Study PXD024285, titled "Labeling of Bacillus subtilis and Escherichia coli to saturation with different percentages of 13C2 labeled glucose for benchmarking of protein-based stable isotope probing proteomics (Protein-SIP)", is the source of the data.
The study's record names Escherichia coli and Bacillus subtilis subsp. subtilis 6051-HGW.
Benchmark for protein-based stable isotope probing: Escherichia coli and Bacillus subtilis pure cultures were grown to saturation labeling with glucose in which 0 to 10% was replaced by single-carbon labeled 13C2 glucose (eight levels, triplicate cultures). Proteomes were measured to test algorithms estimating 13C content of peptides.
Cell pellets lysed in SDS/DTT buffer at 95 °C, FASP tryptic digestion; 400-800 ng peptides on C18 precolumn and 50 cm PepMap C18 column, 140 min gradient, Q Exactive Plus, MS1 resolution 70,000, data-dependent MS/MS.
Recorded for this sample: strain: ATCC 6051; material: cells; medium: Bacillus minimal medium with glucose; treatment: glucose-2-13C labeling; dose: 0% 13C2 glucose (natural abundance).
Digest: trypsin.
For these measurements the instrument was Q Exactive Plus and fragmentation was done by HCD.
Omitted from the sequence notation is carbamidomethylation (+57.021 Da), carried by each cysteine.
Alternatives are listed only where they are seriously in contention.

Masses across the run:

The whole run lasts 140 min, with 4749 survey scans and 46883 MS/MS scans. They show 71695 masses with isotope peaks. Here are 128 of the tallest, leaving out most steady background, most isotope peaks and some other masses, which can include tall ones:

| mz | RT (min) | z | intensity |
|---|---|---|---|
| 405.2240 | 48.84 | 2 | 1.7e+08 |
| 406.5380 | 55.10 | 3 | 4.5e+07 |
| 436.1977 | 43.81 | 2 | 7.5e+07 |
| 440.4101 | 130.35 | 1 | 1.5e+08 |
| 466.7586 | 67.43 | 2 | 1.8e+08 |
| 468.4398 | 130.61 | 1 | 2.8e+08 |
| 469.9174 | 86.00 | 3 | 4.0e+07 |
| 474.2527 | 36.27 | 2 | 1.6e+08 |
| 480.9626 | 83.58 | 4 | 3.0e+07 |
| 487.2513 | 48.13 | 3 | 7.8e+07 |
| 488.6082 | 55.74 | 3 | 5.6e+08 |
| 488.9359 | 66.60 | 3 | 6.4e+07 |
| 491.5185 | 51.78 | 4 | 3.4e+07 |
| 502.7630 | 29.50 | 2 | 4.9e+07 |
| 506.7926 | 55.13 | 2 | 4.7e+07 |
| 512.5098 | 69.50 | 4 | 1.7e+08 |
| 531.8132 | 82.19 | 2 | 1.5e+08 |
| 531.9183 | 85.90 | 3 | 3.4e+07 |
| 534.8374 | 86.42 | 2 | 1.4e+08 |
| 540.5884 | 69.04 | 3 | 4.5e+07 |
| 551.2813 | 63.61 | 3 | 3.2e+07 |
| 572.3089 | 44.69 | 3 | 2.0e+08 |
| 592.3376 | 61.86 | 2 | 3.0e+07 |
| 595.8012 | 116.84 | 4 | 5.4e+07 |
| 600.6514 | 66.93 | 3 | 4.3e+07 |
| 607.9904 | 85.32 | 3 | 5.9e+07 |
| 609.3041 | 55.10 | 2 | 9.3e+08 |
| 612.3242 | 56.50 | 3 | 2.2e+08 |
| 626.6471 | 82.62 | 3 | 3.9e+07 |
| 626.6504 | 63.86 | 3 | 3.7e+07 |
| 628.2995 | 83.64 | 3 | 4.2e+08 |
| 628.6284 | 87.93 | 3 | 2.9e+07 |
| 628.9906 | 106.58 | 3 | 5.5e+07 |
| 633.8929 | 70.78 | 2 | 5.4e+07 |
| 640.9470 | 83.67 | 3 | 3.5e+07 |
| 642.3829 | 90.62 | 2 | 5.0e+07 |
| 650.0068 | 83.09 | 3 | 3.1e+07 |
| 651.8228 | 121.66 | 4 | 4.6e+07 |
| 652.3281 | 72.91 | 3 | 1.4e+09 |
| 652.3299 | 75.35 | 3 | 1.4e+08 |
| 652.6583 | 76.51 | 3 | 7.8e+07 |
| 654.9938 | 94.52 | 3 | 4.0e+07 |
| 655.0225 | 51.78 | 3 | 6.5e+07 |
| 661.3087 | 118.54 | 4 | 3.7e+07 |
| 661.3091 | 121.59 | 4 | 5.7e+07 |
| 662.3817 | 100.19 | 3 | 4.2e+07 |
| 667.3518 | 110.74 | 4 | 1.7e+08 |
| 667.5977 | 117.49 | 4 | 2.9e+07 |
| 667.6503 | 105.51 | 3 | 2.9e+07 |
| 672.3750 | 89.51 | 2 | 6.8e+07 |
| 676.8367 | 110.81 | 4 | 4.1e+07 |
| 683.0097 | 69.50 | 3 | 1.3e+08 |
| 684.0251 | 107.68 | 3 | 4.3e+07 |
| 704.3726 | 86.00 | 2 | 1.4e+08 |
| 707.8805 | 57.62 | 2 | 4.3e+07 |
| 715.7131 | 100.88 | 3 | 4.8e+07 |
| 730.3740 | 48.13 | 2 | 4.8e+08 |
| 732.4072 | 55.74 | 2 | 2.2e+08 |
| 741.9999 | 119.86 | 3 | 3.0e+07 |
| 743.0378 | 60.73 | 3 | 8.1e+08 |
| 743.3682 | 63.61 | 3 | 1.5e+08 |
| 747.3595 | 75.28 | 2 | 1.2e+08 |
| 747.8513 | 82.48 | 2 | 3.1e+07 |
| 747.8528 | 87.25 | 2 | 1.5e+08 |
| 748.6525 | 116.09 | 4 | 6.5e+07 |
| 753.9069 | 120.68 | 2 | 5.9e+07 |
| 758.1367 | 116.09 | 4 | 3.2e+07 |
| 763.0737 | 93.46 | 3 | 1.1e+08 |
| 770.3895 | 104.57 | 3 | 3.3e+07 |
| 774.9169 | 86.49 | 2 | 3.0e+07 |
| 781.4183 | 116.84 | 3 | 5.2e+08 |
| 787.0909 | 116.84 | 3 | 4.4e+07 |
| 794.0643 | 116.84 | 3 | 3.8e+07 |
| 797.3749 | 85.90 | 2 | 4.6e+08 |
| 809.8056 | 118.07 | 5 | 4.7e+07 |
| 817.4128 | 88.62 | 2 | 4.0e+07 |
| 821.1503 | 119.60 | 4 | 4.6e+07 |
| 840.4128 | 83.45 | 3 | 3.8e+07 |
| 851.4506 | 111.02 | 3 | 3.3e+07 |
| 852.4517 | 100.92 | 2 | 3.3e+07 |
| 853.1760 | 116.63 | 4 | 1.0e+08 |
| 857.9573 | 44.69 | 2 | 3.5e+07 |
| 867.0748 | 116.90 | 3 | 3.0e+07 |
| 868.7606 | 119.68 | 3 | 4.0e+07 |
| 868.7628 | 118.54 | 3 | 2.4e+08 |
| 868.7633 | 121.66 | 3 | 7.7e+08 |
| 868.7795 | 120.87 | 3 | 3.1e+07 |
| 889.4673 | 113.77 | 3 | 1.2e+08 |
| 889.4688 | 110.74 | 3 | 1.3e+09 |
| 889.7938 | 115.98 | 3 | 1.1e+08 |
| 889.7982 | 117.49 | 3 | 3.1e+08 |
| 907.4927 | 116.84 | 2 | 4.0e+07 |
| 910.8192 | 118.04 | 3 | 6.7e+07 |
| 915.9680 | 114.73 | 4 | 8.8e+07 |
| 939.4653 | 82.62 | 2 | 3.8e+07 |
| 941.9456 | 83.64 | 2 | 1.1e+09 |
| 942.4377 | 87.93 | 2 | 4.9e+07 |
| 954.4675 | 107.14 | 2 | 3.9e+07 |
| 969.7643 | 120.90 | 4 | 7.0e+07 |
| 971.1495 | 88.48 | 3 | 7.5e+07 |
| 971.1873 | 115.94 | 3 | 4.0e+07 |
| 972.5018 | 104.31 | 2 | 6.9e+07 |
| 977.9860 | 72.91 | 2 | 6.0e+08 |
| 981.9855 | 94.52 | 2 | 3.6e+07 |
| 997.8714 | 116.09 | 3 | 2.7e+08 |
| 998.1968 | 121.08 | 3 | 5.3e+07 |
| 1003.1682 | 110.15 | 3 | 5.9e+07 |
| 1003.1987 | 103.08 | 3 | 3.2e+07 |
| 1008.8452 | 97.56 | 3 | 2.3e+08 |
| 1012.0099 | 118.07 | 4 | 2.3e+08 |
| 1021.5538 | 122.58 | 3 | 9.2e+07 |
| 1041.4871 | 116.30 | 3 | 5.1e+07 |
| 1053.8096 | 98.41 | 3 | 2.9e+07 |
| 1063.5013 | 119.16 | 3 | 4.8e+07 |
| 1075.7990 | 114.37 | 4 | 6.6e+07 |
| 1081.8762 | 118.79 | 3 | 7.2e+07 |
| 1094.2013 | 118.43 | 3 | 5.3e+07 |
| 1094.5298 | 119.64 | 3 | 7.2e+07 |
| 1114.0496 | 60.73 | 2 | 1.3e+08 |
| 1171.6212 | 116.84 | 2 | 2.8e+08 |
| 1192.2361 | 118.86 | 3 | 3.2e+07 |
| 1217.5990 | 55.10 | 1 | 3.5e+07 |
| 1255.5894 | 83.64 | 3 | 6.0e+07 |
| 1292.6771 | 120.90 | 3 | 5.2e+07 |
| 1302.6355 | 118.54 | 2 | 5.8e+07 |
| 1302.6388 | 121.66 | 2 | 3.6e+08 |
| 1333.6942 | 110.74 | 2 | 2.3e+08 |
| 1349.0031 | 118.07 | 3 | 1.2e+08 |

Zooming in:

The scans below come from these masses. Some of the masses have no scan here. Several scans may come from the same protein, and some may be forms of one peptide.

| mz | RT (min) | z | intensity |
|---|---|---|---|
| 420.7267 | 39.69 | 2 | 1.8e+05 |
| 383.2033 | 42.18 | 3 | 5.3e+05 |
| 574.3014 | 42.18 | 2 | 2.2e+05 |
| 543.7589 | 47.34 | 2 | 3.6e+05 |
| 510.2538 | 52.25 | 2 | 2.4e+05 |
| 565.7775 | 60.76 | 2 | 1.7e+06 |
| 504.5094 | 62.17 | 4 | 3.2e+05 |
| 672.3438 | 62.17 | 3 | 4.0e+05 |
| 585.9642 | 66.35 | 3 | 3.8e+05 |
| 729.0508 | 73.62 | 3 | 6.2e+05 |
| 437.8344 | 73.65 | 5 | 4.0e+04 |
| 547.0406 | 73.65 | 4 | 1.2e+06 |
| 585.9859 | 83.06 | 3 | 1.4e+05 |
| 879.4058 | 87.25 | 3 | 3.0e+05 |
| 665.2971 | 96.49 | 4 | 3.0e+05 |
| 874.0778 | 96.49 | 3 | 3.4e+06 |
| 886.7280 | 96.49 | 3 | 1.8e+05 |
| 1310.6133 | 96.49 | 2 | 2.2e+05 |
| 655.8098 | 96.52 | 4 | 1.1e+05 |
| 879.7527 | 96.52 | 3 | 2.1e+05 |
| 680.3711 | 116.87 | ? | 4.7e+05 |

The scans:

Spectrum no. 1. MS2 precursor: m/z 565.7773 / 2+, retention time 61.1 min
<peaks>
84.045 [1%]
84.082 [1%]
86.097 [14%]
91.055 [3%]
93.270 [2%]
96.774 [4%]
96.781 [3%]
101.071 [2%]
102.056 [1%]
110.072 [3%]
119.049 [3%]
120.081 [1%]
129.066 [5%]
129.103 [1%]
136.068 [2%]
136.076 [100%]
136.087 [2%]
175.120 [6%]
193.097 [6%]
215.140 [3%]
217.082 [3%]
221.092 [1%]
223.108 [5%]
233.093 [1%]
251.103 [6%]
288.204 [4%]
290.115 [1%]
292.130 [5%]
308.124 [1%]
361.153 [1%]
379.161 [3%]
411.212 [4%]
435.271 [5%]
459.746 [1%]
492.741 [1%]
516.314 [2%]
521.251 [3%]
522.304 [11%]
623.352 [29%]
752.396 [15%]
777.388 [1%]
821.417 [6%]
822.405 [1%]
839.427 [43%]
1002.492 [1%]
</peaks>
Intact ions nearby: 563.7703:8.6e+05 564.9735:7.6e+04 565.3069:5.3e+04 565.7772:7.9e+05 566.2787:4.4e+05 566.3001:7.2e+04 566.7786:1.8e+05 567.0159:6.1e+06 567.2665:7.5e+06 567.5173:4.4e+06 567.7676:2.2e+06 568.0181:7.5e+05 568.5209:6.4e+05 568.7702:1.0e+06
Assignment: AGYSETSFIR [confident]
Protein: Uncharacterized isomerase YfhB (yfhB, O31570)
Fragment ions: imm. Y (136.08), y7 (839.43), y5 (623.35), y6 (752.40), imm. L/I (86.10), y4 (522.30), y1 (175.12), y7-H2O (821.42), int(YS) (251.10), int(GY-CO) (193.10), y3 (435.27), int(YS-CO) (223.11), b3 (292.13), b2 (129.07), y7-H2O++ (411.21), y2 (288.20), int(SE) (217.08), b4 (379.16), y9-H2O++ (521.25), a2 (101.07), y7-NH3 (822.41), int(GYS) (308.12), int(GY) (221.09), int(YS-H2O) (233.09), y8 (1002.49), imm. E-H2O (84.05), imm. F (120.08), imm. E (102.06), b4-H2O (361.15), int(GYS-H2O) (290.12), y8-H2O++ (492.74)

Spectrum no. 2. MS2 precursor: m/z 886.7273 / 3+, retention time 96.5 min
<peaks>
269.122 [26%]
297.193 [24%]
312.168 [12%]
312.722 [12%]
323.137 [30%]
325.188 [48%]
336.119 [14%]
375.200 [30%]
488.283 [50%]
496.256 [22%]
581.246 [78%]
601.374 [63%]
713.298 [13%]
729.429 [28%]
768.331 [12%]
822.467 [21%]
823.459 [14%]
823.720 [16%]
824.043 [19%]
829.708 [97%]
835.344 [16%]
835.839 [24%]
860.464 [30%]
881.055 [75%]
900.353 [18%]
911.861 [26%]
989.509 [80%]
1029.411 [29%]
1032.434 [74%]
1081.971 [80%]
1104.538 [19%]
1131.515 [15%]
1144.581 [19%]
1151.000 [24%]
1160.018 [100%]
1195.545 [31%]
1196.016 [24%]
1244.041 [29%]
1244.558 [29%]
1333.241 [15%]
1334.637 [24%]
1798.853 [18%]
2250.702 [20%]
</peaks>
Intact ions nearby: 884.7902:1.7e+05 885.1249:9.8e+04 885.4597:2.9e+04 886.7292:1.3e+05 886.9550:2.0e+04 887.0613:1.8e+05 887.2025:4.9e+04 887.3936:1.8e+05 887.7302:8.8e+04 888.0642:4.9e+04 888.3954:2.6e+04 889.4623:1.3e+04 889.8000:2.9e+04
Assignment: GNPAGVVLQGDDYTEDEMQIIAER with a calcium ion in place of two protons (+37.947 Da); the site is not settled [fairly confident]
Protein: Uncharacterized isomerase YfhB (yfhB, O31570)
Fragment ions: y20++ (1160.02), y22+++ (829.71), y18++ (1081.97), y8 (989.51), prec-NH3+++ (881.06), y17++ (1032.43), y5 (601.37), y4 (488.28), int(PAGV) (325.19), y21++ (1195.55), b4-NH3 (323.14), y3 (375.20), y7 (860.46), b11-NH3 (1029.41), y22++ (1244.04), y6 (729.43), y15++ (911.86), b3 (269.12), y20-H2O++ (1151.00), y11 (1334.64), b6 (496.26), y9 (1104.54), y19++ (1131.52)

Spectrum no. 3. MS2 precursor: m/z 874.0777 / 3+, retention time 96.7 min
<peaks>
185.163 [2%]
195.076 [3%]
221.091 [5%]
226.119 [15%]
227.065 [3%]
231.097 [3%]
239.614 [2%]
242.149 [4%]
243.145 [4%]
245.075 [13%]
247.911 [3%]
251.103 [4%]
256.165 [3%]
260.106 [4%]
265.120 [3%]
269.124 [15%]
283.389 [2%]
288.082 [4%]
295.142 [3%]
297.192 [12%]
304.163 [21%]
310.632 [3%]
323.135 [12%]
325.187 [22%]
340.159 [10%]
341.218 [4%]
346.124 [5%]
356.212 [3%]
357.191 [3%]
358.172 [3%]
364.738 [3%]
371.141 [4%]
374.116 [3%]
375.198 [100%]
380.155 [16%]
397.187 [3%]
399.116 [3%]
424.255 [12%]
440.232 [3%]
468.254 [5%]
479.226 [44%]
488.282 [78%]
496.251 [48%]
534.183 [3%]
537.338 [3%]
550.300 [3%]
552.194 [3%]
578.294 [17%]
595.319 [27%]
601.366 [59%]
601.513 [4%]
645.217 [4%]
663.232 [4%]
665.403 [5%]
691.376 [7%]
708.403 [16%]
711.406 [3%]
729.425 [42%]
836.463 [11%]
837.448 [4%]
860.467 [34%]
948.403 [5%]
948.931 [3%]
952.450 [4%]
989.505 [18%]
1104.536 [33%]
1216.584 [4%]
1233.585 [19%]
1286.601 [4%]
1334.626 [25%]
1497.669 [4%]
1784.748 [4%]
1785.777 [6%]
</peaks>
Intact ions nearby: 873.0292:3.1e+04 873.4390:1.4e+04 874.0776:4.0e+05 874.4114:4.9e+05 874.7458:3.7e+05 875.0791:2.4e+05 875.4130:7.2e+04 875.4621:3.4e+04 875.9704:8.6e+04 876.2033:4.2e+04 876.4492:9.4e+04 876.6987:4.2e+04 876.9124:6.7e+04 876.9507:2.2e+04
Relative to scan 2, the neutral mass is about 37.95 Da lighter. Recurring here: that scan's y3, y4, y5, y6, y7, y8, y9 and y11.
Assignment: GNPAGVVLQGDDYTEDEMQIIAER [confident]
Protein: Uncharacterized isomerase YfhB (yfhB, O31570)
Fragment ions: y3 (375.20), y4 (488.28), y5 (601.37), b6 (496.25), b6-NH3 (479.23), y6 (729.43), y7 (860.47), y9 (1104.54), b7 (595.32), y11 (1334.63), int(PAGV) (325.19), y2 (304.16), y10 (1233.59), y8 (989.51), b7-NH3 (578.29), b5-NH3 (380.16), b8 (708.40), int(PAG) (226.12), b3 (269.12), int(ED) (245.08), int(PAGVV) (424.26), b4-NH3 (323.14), b9 (836.46), b4 (340.16), b8-NH3 (691.38), a6 (468.25), int(TED) (346.12), y16-NH3++ (948.40), int(LQ) (242.15), int(MQ) (260.11), b13 (1286.60), int(VLQ) (341.22), int(GDD) (288.08), y15 (1784.75), int(GVV) (256.17), int(EDE) (374.12), int(TE) (231.10), y3-NH3 (358.17), y6-H2O (711.41), int(ED-H2O) (227.07), b5 (397.19), int(PAGVVL) (537.34), y3-H2O (357.19), int(YT) (265.12), y6-H2O++ (356.21)

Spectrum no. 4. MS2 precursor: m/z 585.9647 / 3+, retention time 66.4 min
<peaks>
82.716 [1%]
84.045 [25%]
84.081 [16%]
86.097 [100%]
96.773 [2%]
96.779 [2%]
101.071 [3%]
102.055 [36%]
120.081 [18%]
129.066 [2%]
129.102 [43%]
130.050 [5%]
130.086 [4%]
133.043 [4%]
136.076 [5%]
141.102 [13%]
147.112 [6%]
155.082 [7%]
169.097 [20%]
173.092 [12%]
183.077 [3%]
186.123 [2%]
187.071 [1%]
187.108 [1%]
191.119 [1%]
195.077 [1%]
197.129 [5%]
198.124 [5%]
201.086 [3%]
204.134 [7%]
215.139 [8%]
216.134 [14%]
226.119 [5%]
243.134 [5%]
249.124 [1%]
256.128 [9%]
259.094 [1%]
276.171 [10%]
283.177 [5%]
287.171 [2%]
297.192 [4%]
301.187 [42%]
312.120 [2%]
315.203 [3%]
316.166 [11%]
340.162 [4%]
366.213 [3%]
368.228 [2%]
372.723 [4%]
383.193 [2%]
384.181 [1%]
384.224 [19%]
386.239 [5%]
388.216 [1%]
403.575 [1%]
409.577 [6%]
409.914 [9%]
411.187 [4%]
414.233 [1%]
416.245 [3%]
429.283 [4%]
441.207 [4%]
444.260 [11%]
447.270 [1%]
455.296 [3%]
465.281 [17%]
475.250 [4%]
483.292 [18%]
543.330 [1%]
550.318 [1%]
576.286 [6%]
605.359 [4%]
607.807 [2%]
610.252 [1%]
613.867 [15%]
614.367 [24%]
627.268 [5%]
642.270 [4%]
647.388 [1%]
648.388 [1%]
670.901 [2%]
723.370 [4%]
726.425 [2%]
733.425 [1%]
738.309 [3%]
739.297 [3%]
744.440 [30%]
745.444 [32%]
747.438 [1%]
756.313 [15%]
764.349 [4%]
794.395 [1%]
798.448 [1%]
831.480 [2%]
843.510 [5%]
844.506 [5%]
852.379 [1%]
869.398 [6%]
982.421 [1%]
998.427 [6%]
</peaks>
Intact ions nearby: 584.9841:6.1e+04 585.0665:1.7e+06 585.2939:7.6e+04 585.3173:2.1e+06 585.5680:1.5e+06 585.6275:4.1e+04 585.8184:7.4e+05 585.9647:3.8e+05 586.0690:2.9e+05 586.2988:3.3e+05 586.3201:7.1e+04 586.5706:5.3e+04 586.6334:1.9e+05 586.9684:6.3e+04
Assignment: EAEVLKYEAFTSSPGK [confident]
Protein: Uncharacterized isomerase YfhB (yfhB, O31570)
Fragment ions: imm. L/I (86.10), y1-H2O (129.10), y3 (301.19), a1 (102.06), imm. E-H2O (84.05), imm. F (120.08), imm. K-NH3 (84.08), a2 (173.09), y2 (204.13), y1 (147.11), y3-H2O (283.18), imm. Y (136.08), y5 (475.25), y7 (723.37), y1-NH3 (130.09), b4-H2O (411.19), b2-H2O (183.08), b2 (201.09), y11++ (607.81), y2-H2O (186.12), b3-H2O (312.12), y2-NH3 (187.11), y4 (388.22), y8 (794.40)
Probably co-isolated: NPQTGEEIEIPASKVPAFKPGK, 4+, precursor 585.07. Ions: b3 (340.16), y4 (429.28), b4 (441.21), y6 (647.39), y7 (744.44), b7 (756.31), y8 (843.51), b8 (869.40)

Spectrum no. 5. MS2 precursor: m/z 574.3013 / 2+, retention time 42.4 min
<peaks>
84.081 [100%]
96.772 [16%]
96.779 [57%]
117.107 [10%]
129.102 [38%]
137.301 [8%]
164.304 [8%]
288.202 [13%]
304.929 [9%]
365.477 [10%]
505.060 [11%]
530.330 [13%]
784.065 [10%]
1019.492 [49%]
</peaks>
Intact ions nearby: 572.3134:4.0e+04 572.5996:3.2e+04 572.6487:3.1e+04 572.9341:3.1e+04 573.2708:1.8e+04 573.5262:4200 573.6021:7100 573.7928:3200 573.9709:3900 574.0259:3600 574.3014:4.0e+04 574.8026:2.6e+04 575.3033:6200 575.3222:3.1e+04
Assignment: KSESADLELR [fairly confident]
Protein: Uncharacterized isomerase YfhB (yfhB, O31570)
Fragment ions: imm. K-NH3 (84.08), y9 (1019.49), y4 (530.33), y2 (288.20)

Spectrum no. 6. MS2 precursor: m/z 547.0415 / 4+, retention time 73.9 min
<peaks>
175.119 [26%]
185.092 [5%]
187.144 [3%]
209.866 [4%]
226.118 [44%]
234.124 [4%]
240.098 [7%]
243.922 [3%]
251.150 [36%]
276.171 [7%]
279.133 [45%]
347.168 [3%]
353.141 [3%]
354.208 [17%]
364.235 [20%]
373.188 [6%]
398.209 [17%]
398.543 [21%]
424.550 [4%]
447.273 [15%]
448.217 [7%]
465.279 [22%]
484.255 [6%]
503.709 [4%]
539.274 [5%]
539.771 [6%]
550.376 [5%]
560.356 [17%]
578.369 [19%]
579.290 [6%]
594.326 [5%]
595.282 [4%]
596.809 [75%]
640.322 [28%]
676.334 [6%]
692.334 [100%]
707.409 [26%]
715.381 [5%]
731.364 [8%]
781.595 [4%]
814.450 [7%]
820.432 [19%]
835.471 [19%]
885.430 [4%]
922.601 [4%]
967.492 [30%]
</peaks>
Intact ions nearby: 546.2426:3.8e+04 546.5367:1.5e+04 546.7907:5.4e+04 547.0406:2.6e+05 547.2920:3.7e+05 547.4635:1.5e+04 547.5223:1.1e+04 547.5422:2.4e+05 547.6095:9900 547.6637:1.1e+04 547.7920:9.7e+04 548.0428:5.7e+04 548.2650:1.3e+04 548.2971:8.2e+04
Assignment: IHITLEQASPQFKPFTGDR [confident]
Protein: Uncharacterized isomerase YfhB (yfhB, O31570)
Fragment ions: y6 (692.33), y10++ (596.81), int(PQ) (226.12), b2 (251.15), y8 (967.49), y11++ (640.32), y1 (175.12), b6 (707.41), b4 (465.28), y10+++ isotope (398.54), b3 (364.24), b5 (578.37), b7 (835.47), y7 (820.43), y10+++ (398.21), b5-H2O (560.36), b6++ (354.21), b4-H2O (447.27), y13-NH3++ (731.36), y4 (448.22), int(FK) (276.17), int(PQF) (373.19), y8++ (484.26), y9-NH3++ (539.77), y9-H2O++ (539.27), int(SP) (185.09), a5 (550.38), y5 (595.28), y3 (347.17)

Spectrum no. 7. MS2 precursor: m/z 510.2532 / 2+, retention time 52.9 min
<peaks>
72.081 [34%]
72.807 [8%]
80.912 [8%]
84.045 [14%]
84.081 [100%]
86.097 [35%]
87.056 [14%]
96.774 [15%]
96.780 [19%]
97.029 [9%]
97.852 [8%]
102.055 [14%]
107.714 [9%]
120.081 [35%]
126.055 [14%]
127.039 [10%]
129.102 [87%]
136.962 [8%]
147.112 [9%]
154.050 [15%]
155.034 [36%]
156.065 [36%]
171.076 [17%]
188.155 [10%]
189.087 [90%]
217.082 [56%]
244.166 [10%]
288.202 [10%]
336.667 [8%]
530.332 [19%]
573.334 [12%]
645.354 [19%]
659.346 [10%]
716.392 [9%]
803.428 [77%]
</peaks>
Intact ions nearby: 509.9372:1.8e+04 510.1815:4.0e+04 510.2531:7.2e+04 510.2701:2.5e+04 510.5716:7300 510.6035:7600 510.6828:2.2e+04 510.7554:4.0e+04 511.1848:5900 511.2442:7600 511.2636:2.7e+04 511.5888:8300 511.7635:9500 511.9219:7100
Assignment: SESADLELR [confident]
Protein: Uncharacterized isomerase YfhB (yfhB, O31570)
Fragment ions: a2 (189.09), y7 (803.43), b2 (217.08), imm. L/I (86.10), y5 (645.35), y4 (530.33), imm. E (102.06), imm. E-H2O (84.05), y2 (288.20), y6 (716.39)

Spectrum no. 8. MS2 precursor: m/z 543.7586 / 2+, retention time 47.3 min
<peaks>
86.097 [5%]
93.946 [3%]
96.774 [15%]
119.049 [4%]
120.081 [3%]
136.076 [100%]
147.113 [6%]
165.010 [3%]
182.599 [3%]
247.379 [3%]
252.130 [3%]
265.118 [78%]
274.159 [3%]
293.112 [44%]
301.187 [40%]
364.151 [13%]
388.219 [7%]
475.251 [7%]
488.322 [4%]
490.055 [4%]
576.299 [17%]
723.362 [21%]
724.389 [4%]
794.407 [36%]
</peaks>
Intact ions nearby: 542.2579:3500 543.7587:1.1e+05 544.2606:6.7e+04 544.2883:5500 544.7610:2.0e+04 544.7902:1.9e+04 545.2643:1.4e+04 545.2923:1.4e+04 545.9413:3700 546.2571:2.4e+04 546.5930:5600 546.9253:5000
Compared with scan 4, this peptide measures about 669.37 Da lighter. Shared peaks include scan 4's y1, y3, y4, y5, y7 and y8.
Assignment: YEAFTSSPGK [confident]
Protein: Uncharacterized isomerase YfhB (yfhB, O31570)
Fragment ions: imm. Y (136.08), a2 (265.12), b2 (293.11), y3 (301.19), y8 (794.41), y7 (723.36), y6 (576.30), b3 (364.15), y5 (475.25), y4 (388.22), y1 (147.11), imm. F (120.08)

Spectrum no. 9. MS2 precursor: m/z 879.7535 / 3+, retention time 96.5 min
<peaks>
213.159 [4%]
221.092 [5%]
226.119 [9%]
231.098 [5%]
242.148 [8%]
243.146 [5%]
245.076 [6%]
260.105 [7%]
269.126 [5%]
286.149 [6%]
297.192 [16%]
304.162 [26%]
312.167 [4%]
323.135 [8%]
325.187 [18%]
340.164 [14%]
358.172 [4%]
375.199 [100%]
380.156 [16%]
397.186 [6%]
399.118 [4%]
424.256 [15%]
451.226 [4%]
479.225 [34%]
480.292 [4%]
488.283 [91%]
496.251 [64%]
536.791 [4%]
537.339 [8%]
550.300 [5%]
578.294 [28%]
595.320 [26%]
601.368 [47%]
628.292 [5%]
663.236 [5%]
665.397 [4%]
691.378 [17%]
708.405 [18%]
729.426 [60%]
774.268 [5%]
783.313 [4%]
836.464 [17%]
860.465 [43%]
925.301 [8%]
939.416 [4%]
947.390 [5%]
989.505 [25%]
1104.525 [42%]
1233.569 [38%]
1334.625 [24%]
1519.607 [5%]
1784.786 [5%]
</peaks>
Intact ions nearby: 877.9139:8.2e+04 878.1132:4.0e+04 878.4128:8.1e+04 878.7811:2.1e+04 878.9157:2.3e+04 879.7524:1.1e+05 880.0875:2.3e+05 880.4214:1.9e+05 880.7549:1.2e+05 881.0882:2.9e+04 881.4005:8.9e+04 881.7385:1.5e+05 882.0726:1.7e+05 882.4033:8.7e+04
Assignment: GNPAGVVLQGDDYTEDEM(ox)QIIAER at M+1 [fairly confident]
Protein: Uncharacterized isomerase YfhB (yfhB, O31570)
Fragment ions: y3 (375.20), y4 (488.28), b6 (496.25), y6 (729.43), y5 (601.37), b6-NH3 (479.23), b7-NH3 (578.29), y2 (304.16), b7 (595.32), int(PAGV) (325.19), b8 (708.41), b9 (836.46), b8-NH3 (691.38), b5-NH3 (380.16), int(PAGVV) (424.26), b4 (340.16), int(PAG) (226.12), b4-NH3 (323.14), int(PAGVVL) (537.34), int(LQ) (242.15), int(ED) (245.08), y2-H2O (286.15), b5 (397.19), b3 (269.13), int(TE) (231.10), y3-NH3 (358.17), int(VL) (213.16), a4 (312.17)

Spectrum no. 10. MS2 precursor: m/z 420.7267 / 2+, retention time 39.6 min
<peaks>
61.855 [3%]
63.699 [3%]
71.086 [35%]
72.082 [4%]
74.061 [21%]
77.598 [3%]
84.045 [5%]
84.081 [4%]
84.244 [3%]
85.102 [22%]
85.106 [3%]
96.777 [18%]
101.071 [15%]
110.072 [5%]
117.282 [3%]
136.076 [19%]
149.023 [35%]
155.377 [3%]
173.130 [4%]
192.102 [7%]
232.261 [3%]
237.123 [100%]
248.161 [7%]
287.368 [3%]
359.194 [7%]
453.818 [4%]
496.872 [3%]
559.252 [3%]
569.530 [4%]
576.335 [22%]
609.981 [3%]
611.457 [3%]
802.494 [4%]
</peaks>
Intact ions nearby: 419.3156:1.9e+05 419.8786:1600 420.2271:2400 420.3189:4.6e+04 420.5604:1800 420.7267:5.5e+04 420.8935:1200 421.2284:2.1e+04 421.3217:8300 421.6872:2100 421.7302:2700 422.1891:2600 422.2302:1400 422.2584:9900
Assignment: TYSIQTK [leaning]
Protein: Uncharacterized isomerase YfhB (yfhB, O31570), if the peptide is right
Fragment ions: a2 (237.12), y5 (576.34), a1 (74.06), imm. Y (136.08), imm. Q (101.07), y2 (248.16), y3-NH3 (359.19), imm. Q-NH3 (84.05), imm. K-NH3 (84.08)

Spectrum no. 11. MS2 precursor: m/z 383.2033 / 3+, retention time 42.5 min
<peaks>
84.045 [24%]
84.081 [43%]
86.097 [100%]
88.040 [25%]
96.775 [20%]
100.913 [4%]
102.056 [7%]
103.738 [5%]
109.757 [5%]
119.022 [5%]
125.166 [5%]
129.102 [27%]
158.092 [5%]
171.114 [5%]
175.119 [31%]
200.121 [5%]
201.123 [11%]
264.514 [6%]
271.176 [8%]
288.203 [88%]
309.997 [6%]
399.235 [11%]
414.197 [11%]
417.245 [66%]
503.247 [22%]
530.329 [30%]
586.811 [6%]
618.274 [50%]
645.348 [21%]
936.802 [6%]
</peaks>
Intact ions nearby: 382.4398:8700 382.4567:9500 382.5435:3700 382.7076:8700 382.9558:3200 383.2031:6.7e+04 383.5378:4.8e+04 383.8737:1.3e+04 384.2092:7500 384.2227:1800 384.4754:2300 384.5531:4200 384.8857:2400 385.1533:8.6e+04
Assignment: KSESADLELR [confident]
Protein: Uncharacterized isomerase YfhB (yfhB, O31570)
Fragment ions: imm. L/I (86.10), y2 (288.20), y3 (417.25), b6 (618.27), imm. K-NH3 (84.08), y1 (175.12), y4 (530.33), imm. D (88.04), imm. E-H2O (84.05), b5 (503.25), b4-H2O (414.20), y3-H2O (399.24), y2-NH3 (271.18), imm. E (102.06), y1-NH3 (158.09), y3-H2O++ (200.12)

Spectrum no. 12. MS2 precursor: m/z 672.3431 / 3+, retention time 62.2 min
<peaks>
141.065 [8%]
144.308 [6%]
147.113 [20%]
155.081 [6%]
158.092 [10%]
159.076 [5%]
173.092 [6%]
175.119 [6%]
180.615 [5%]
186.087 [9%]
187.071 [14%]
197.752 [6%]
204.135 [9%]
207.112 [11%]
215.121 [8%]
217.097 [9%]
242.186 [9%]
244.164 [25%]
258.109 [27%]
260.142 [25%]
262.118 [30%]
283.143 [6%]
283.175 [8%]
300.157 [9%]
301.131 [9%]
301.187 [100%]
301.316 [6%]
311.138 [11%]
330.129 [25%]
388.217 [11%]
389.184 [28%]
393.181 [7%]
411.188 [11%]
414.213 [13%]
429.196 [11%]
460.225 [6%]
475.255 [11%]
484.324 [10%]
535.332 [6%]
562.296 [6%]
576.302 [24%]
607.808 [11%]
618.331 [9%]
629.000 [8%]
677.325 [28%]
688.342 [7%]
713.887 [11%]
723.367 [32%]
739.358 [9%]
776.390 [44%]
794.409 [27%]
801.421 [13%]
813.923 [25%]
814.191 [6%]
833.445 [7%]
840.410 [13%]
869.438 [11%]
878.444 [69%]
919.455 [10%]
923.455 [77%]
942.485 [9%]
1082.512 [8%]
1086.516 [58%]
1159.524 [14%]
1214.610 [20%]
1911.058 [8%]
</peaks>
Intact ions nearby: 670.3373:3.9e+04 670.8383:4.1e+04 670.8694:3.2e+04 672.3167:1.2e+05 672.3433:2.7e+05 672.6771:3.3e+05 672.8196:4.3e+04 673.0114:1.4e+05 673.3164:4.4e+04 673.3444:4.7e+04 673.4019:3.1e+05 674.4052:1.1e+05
Compared with scan 4, this peptide measures about 259.14 Da heavier. Shared peaks include scan 4's y1, y2, y3, y4, y5, y7, y8 and y11++. Moved by the same mass: scan 4's b2 to 460.23 (b4 here).
Assignment: MKEAEVLKYEAFTSSPGK [confident]
Protein: Uncharacterized isomerase YfhB (yfhB, O31570)
Fragment ions: y3 (301.19), y9 (923.46), y16++ (878.44), y10 (1086.52), y8-H2O (776.39), y7 (723.37), b3 (389.18), y8 (794.41), y15++ (813.92), int(EAE) (330.13), b2 (260.14), y6 (576.30), y1 (147.11), y11 (1214.61), b7 (801.42), y13++ (713.89), y11++ (607.81), int(EAEV) (429.20), y4 (388.22), y16-H2O++ (869.44), y5 (475.26), y17++ (942.49), y2 (204.14), int(LK) (242.19), int(AEV) (300.16), y3-H2O (283.18), b6 (688.34), int(PG) (155.08), b4 (460.23)

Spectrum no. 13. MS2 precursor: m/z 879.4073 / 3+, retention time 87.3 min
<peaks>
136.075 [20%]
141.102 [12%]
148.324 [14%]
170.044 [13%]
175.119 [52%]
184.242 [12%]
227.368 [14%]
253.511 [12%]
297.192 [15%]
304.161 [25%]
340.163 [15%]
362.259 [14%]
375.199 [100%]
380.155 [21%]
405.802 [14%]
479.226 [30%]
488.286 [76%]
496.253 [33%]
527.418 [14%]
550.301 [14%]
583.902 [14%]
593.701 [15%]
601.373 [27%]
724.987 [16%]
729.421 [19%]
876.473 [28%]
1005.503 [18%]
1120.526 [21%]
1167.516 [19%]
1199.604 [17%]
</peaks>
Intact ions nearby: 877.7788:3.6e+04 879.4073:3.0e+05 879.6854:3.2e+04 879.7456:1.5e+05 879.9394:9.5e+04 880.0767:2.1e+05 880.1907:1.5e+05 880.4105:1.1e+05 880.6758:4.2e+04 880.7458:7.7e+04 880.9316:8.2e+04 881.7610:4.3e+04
Relative to scan 3, this peptide measures about 15.99 Da heavier. Recurring here: scan 3's b4, b6, y2, y3, y4, y5 and y6. Moved by the same mass: scan 3's y7 to 876.47, y8 to 1005.50, y9 to 1120.53.
Assignment: GNPAGVVLQGDDYTEDEM(ox)QIIAER [fairly confident]
Protein: Uncharacterized isomerase YfhB (yfhB, O31570)
Fragment ions: y3 (375.20), y4 (488.29), y1 (175.12), b6 (496.25), b6-NH3 (479.23), y7 (876.47), y5 (601.37), y2 (304.16), b5-NH3 (380.16), y9 (1120.53), imm. Y (136.08), y6 (729.42), y8 (1005.50), b4 (340.16)

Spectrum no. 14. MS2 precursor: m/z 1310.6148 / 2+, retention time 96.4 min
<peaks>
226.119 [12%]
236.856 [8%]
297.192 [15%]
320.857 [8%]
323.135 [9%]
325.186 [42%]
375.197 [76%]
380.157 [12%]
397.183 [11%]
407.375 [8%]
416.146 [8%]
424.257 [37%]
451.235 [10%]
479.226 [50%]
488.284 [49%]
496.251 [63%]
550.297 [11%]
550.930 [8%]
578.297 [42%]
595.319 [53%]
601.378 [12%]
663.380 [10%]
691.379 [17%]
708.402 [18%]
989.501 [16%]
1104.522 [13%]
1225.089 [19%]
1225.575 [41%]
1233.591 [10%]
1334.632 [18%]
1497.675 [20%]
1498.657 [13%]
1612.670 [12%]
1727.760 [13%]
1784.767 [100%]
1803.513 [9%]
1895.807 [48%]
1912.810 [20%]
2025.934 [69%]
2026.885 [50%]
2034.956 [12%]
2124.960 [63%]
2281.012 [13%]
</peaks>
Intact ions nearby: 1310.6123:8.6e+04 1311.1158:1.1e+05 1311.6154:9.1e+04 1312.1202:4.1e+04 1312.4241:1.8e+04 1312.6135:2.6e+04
Same neutral mass as scan 3, at another charge and at about the same time. The peaks in common include scan 3's y3, y4, y5, y8, y9, y10, y11 and y15.
Assignment: GNPAGVVLQGDDYTEDEMQIIAER [confident]
Protein: Uncharacterized isomerase YfhB (yfhB, O31570)
Fragment ions: y15 (1784.77), y3 (375.20), y17 (2025.93), y18 (2124.96), b6 (496.25), b7 (595.32), b6-NH3 (479.23), y4 (488.28), y16-NH3 (1895.81), b7-NH3 (578.30), int(PAGV) (325.19), int(PAGVV) (424.26), y12 (1497.68), y16 (1912.81), y22++ (1225.09), y11 (1334.63), b8 (708.40), b8-NH3 (691.38), y8 (989.50), y14 (1727.76), y9 (1104.52), b15-H2O (1498.66), y5 (601.38), int(PAG) (226.12), b5-NH3 (380.16), b5 (397.18), y10 (1233.59), b4-NH3 (323.14)

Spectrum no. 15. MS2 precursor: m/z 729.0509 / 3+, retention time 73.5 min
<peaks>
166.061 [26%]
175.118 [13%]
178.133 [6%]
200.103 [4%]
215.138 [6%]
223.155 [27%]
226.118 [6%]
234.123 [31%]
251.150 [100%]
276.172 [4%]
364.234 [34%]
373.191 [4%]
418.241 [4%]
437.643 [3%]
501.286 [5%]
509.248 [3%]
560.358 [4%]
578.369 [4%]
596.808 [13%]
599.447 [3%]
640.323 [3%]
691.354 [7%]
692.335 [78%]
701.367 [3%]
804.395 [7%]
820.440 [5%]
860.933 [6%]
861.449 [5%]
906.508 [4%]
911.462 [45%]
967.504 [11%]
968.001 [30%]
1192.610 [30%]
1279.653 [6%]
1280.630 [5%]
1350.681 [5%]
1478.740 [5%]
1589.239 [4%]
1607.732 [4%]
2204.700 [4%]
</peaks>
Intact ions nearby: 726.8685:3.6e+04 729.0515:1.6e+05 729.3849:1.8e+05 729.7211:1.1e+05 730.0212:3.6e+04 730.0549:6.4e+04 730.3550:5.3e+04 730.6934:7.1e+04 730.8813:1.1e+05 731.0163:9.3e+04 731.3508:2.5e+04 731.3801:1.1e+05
The same neutral mass as scan 6, in a different charge state and at about the same time. The peaks in common include that scan's b3, b5, y1, y6, y7, y8, y10++ and y11++.
Assignment: IHITLEQASPQFKPFTGDR [confident]
Protein: Uncharacterized isomerase YfhB (yfhB, O31570)
Fragment ions: b2 (251.15), y6 (692.34), y16++ (911.46), b3 (364.23), y10 (1192.61), y17++ (968.00), a2 (223.16), y1 (175.12), y10++ (596.81), y8 (967.50), y14++ (804.40), y18+++ (691.35), int(PQ) (226.12), y15++ (860.93), y11 (1279.65), int(IT) (215.14), int(PQFK) (501.29), y12 (1350.68), y7 (820.44), y13 (1478.74), b7++ (418.24), b5-H2O (560.36), int(FK) (276.17), b5 (578.37), b8 (906.51), int(QA) (200.10), y11++ (640.32)

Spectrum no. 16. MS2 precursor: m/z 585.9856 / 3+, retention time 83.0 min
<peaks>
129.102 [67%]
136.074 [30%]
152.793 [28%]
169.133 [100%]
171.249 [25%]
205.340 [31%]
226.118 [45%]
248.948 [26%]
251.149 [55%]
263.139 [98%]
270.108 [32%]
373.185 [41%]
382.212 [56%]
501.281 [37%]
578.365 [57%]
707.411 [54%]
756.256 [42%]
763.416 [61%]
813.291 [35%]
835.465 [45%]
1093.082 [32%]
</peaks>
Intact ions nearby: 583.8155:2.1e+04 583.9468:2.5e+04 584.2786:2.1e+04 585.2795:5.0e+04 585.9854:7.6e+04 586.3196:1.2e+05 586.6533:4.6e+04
Against scan 15, this peptide measures about 429.20 Da lighter. The peaks in common include that scan's b2 and b5. Moved by the same mass, divided by the ion's charge: that scan's y6 to 263.14 (y2 here), y10 to 763.42 (y6 here), y10++ to 382.21 (y6++ here).
Assignment: IHITLEQASPQFKPF [fairly confident]
Protein: Uncharacterized isomerase YfhB (yfhB, O31570)
Fragment ions: y2 (263.14), y6 (763.42), b5 (578.37), y6++ (382.21), b2 (251.15), b6 (707.41), b7 (835.47), int(PQ) (226.12), int(PQF) (373.19), int(PQFK) (501.28)

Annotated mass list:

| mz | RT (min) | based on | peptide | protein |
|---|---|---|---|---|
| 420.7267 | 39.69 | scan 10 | TYSIQTK (uncertain) | yfhB, if the peptide is right |
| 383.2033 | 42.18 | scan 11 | KSESADLELR | yfhB |
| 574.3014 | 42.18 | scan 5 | KSESADLELR | yfhB |
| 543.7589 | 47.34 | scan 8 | YEAFTSSPGK | yfhB |
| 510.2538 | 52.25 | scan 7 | SESADLELR | yfhB |
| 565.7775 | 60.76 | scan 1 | AGYSETSFIR | yfhB |
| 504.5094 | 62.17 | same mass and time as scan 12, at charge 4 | MKEAEVLKYEAFTSSPGK | yfhB |
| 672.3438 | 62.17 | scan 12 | MKEAEVLKYEAFTSSPGK | yfhB |
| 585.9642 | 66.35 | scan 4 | EAEVLKYEAFTSSPGK | yfhB |
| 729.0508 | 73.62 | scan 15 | IHITLEQASPQFKPFTGDR | yfhB |
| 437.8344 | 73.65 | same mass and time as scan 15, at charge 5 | IHITLEQASPQFKPFTGDR | yfhB |
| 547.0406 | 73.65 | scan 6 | IHITLEQASPQFKPFTGDR | yfhB |
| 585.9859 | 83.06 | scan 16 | IHITLEQASPQFKPF | yfhB |
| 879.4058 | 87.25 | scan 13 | GNPAGVVLQGDDYTEDEM(ox)QIIAER | yfhB |
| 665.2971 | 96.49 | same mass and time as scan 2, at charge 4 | GNPAGVVLQGDDYTEDEMQIIAER plus a calcium ion in place of two protons (+37.947 Da), site not determined | yfhB |
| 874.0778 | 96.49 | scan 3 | GNPAGVVLQGDDYTEDEMQIIAER | yfhB |
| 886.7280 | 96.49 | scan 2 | GNPAGVVLQGDDYTEDEMQIIAER + a calcium ion in place of two protons (+37.947 Da) (site open) | yfhB |
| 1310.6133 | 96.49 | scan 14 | GNPAGVVLQGDDYTEDEMQIIAER | yfhB |
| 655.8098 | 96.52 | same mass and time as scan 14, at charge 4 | GNPAGVVLQGDDYTEDEMQIIAER | yfhB |
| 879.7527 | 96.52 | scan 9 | GNPAGVVLQGDDYTEDEM(ox)QIIAER at M+1 | yfhB |
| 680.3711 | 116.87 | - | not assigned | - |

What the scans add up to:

- Scans 1, 2, 3, 4, 5, 6, 7, 8, 9, 11, 12, 13, 14, 15 and 16: 9 peptides of Uncharacterized isomerase YfhB (yfhB, O31570). These scans cover residues 1-62 and 116-134 of its 293 residues. Scan 10 may belong here too.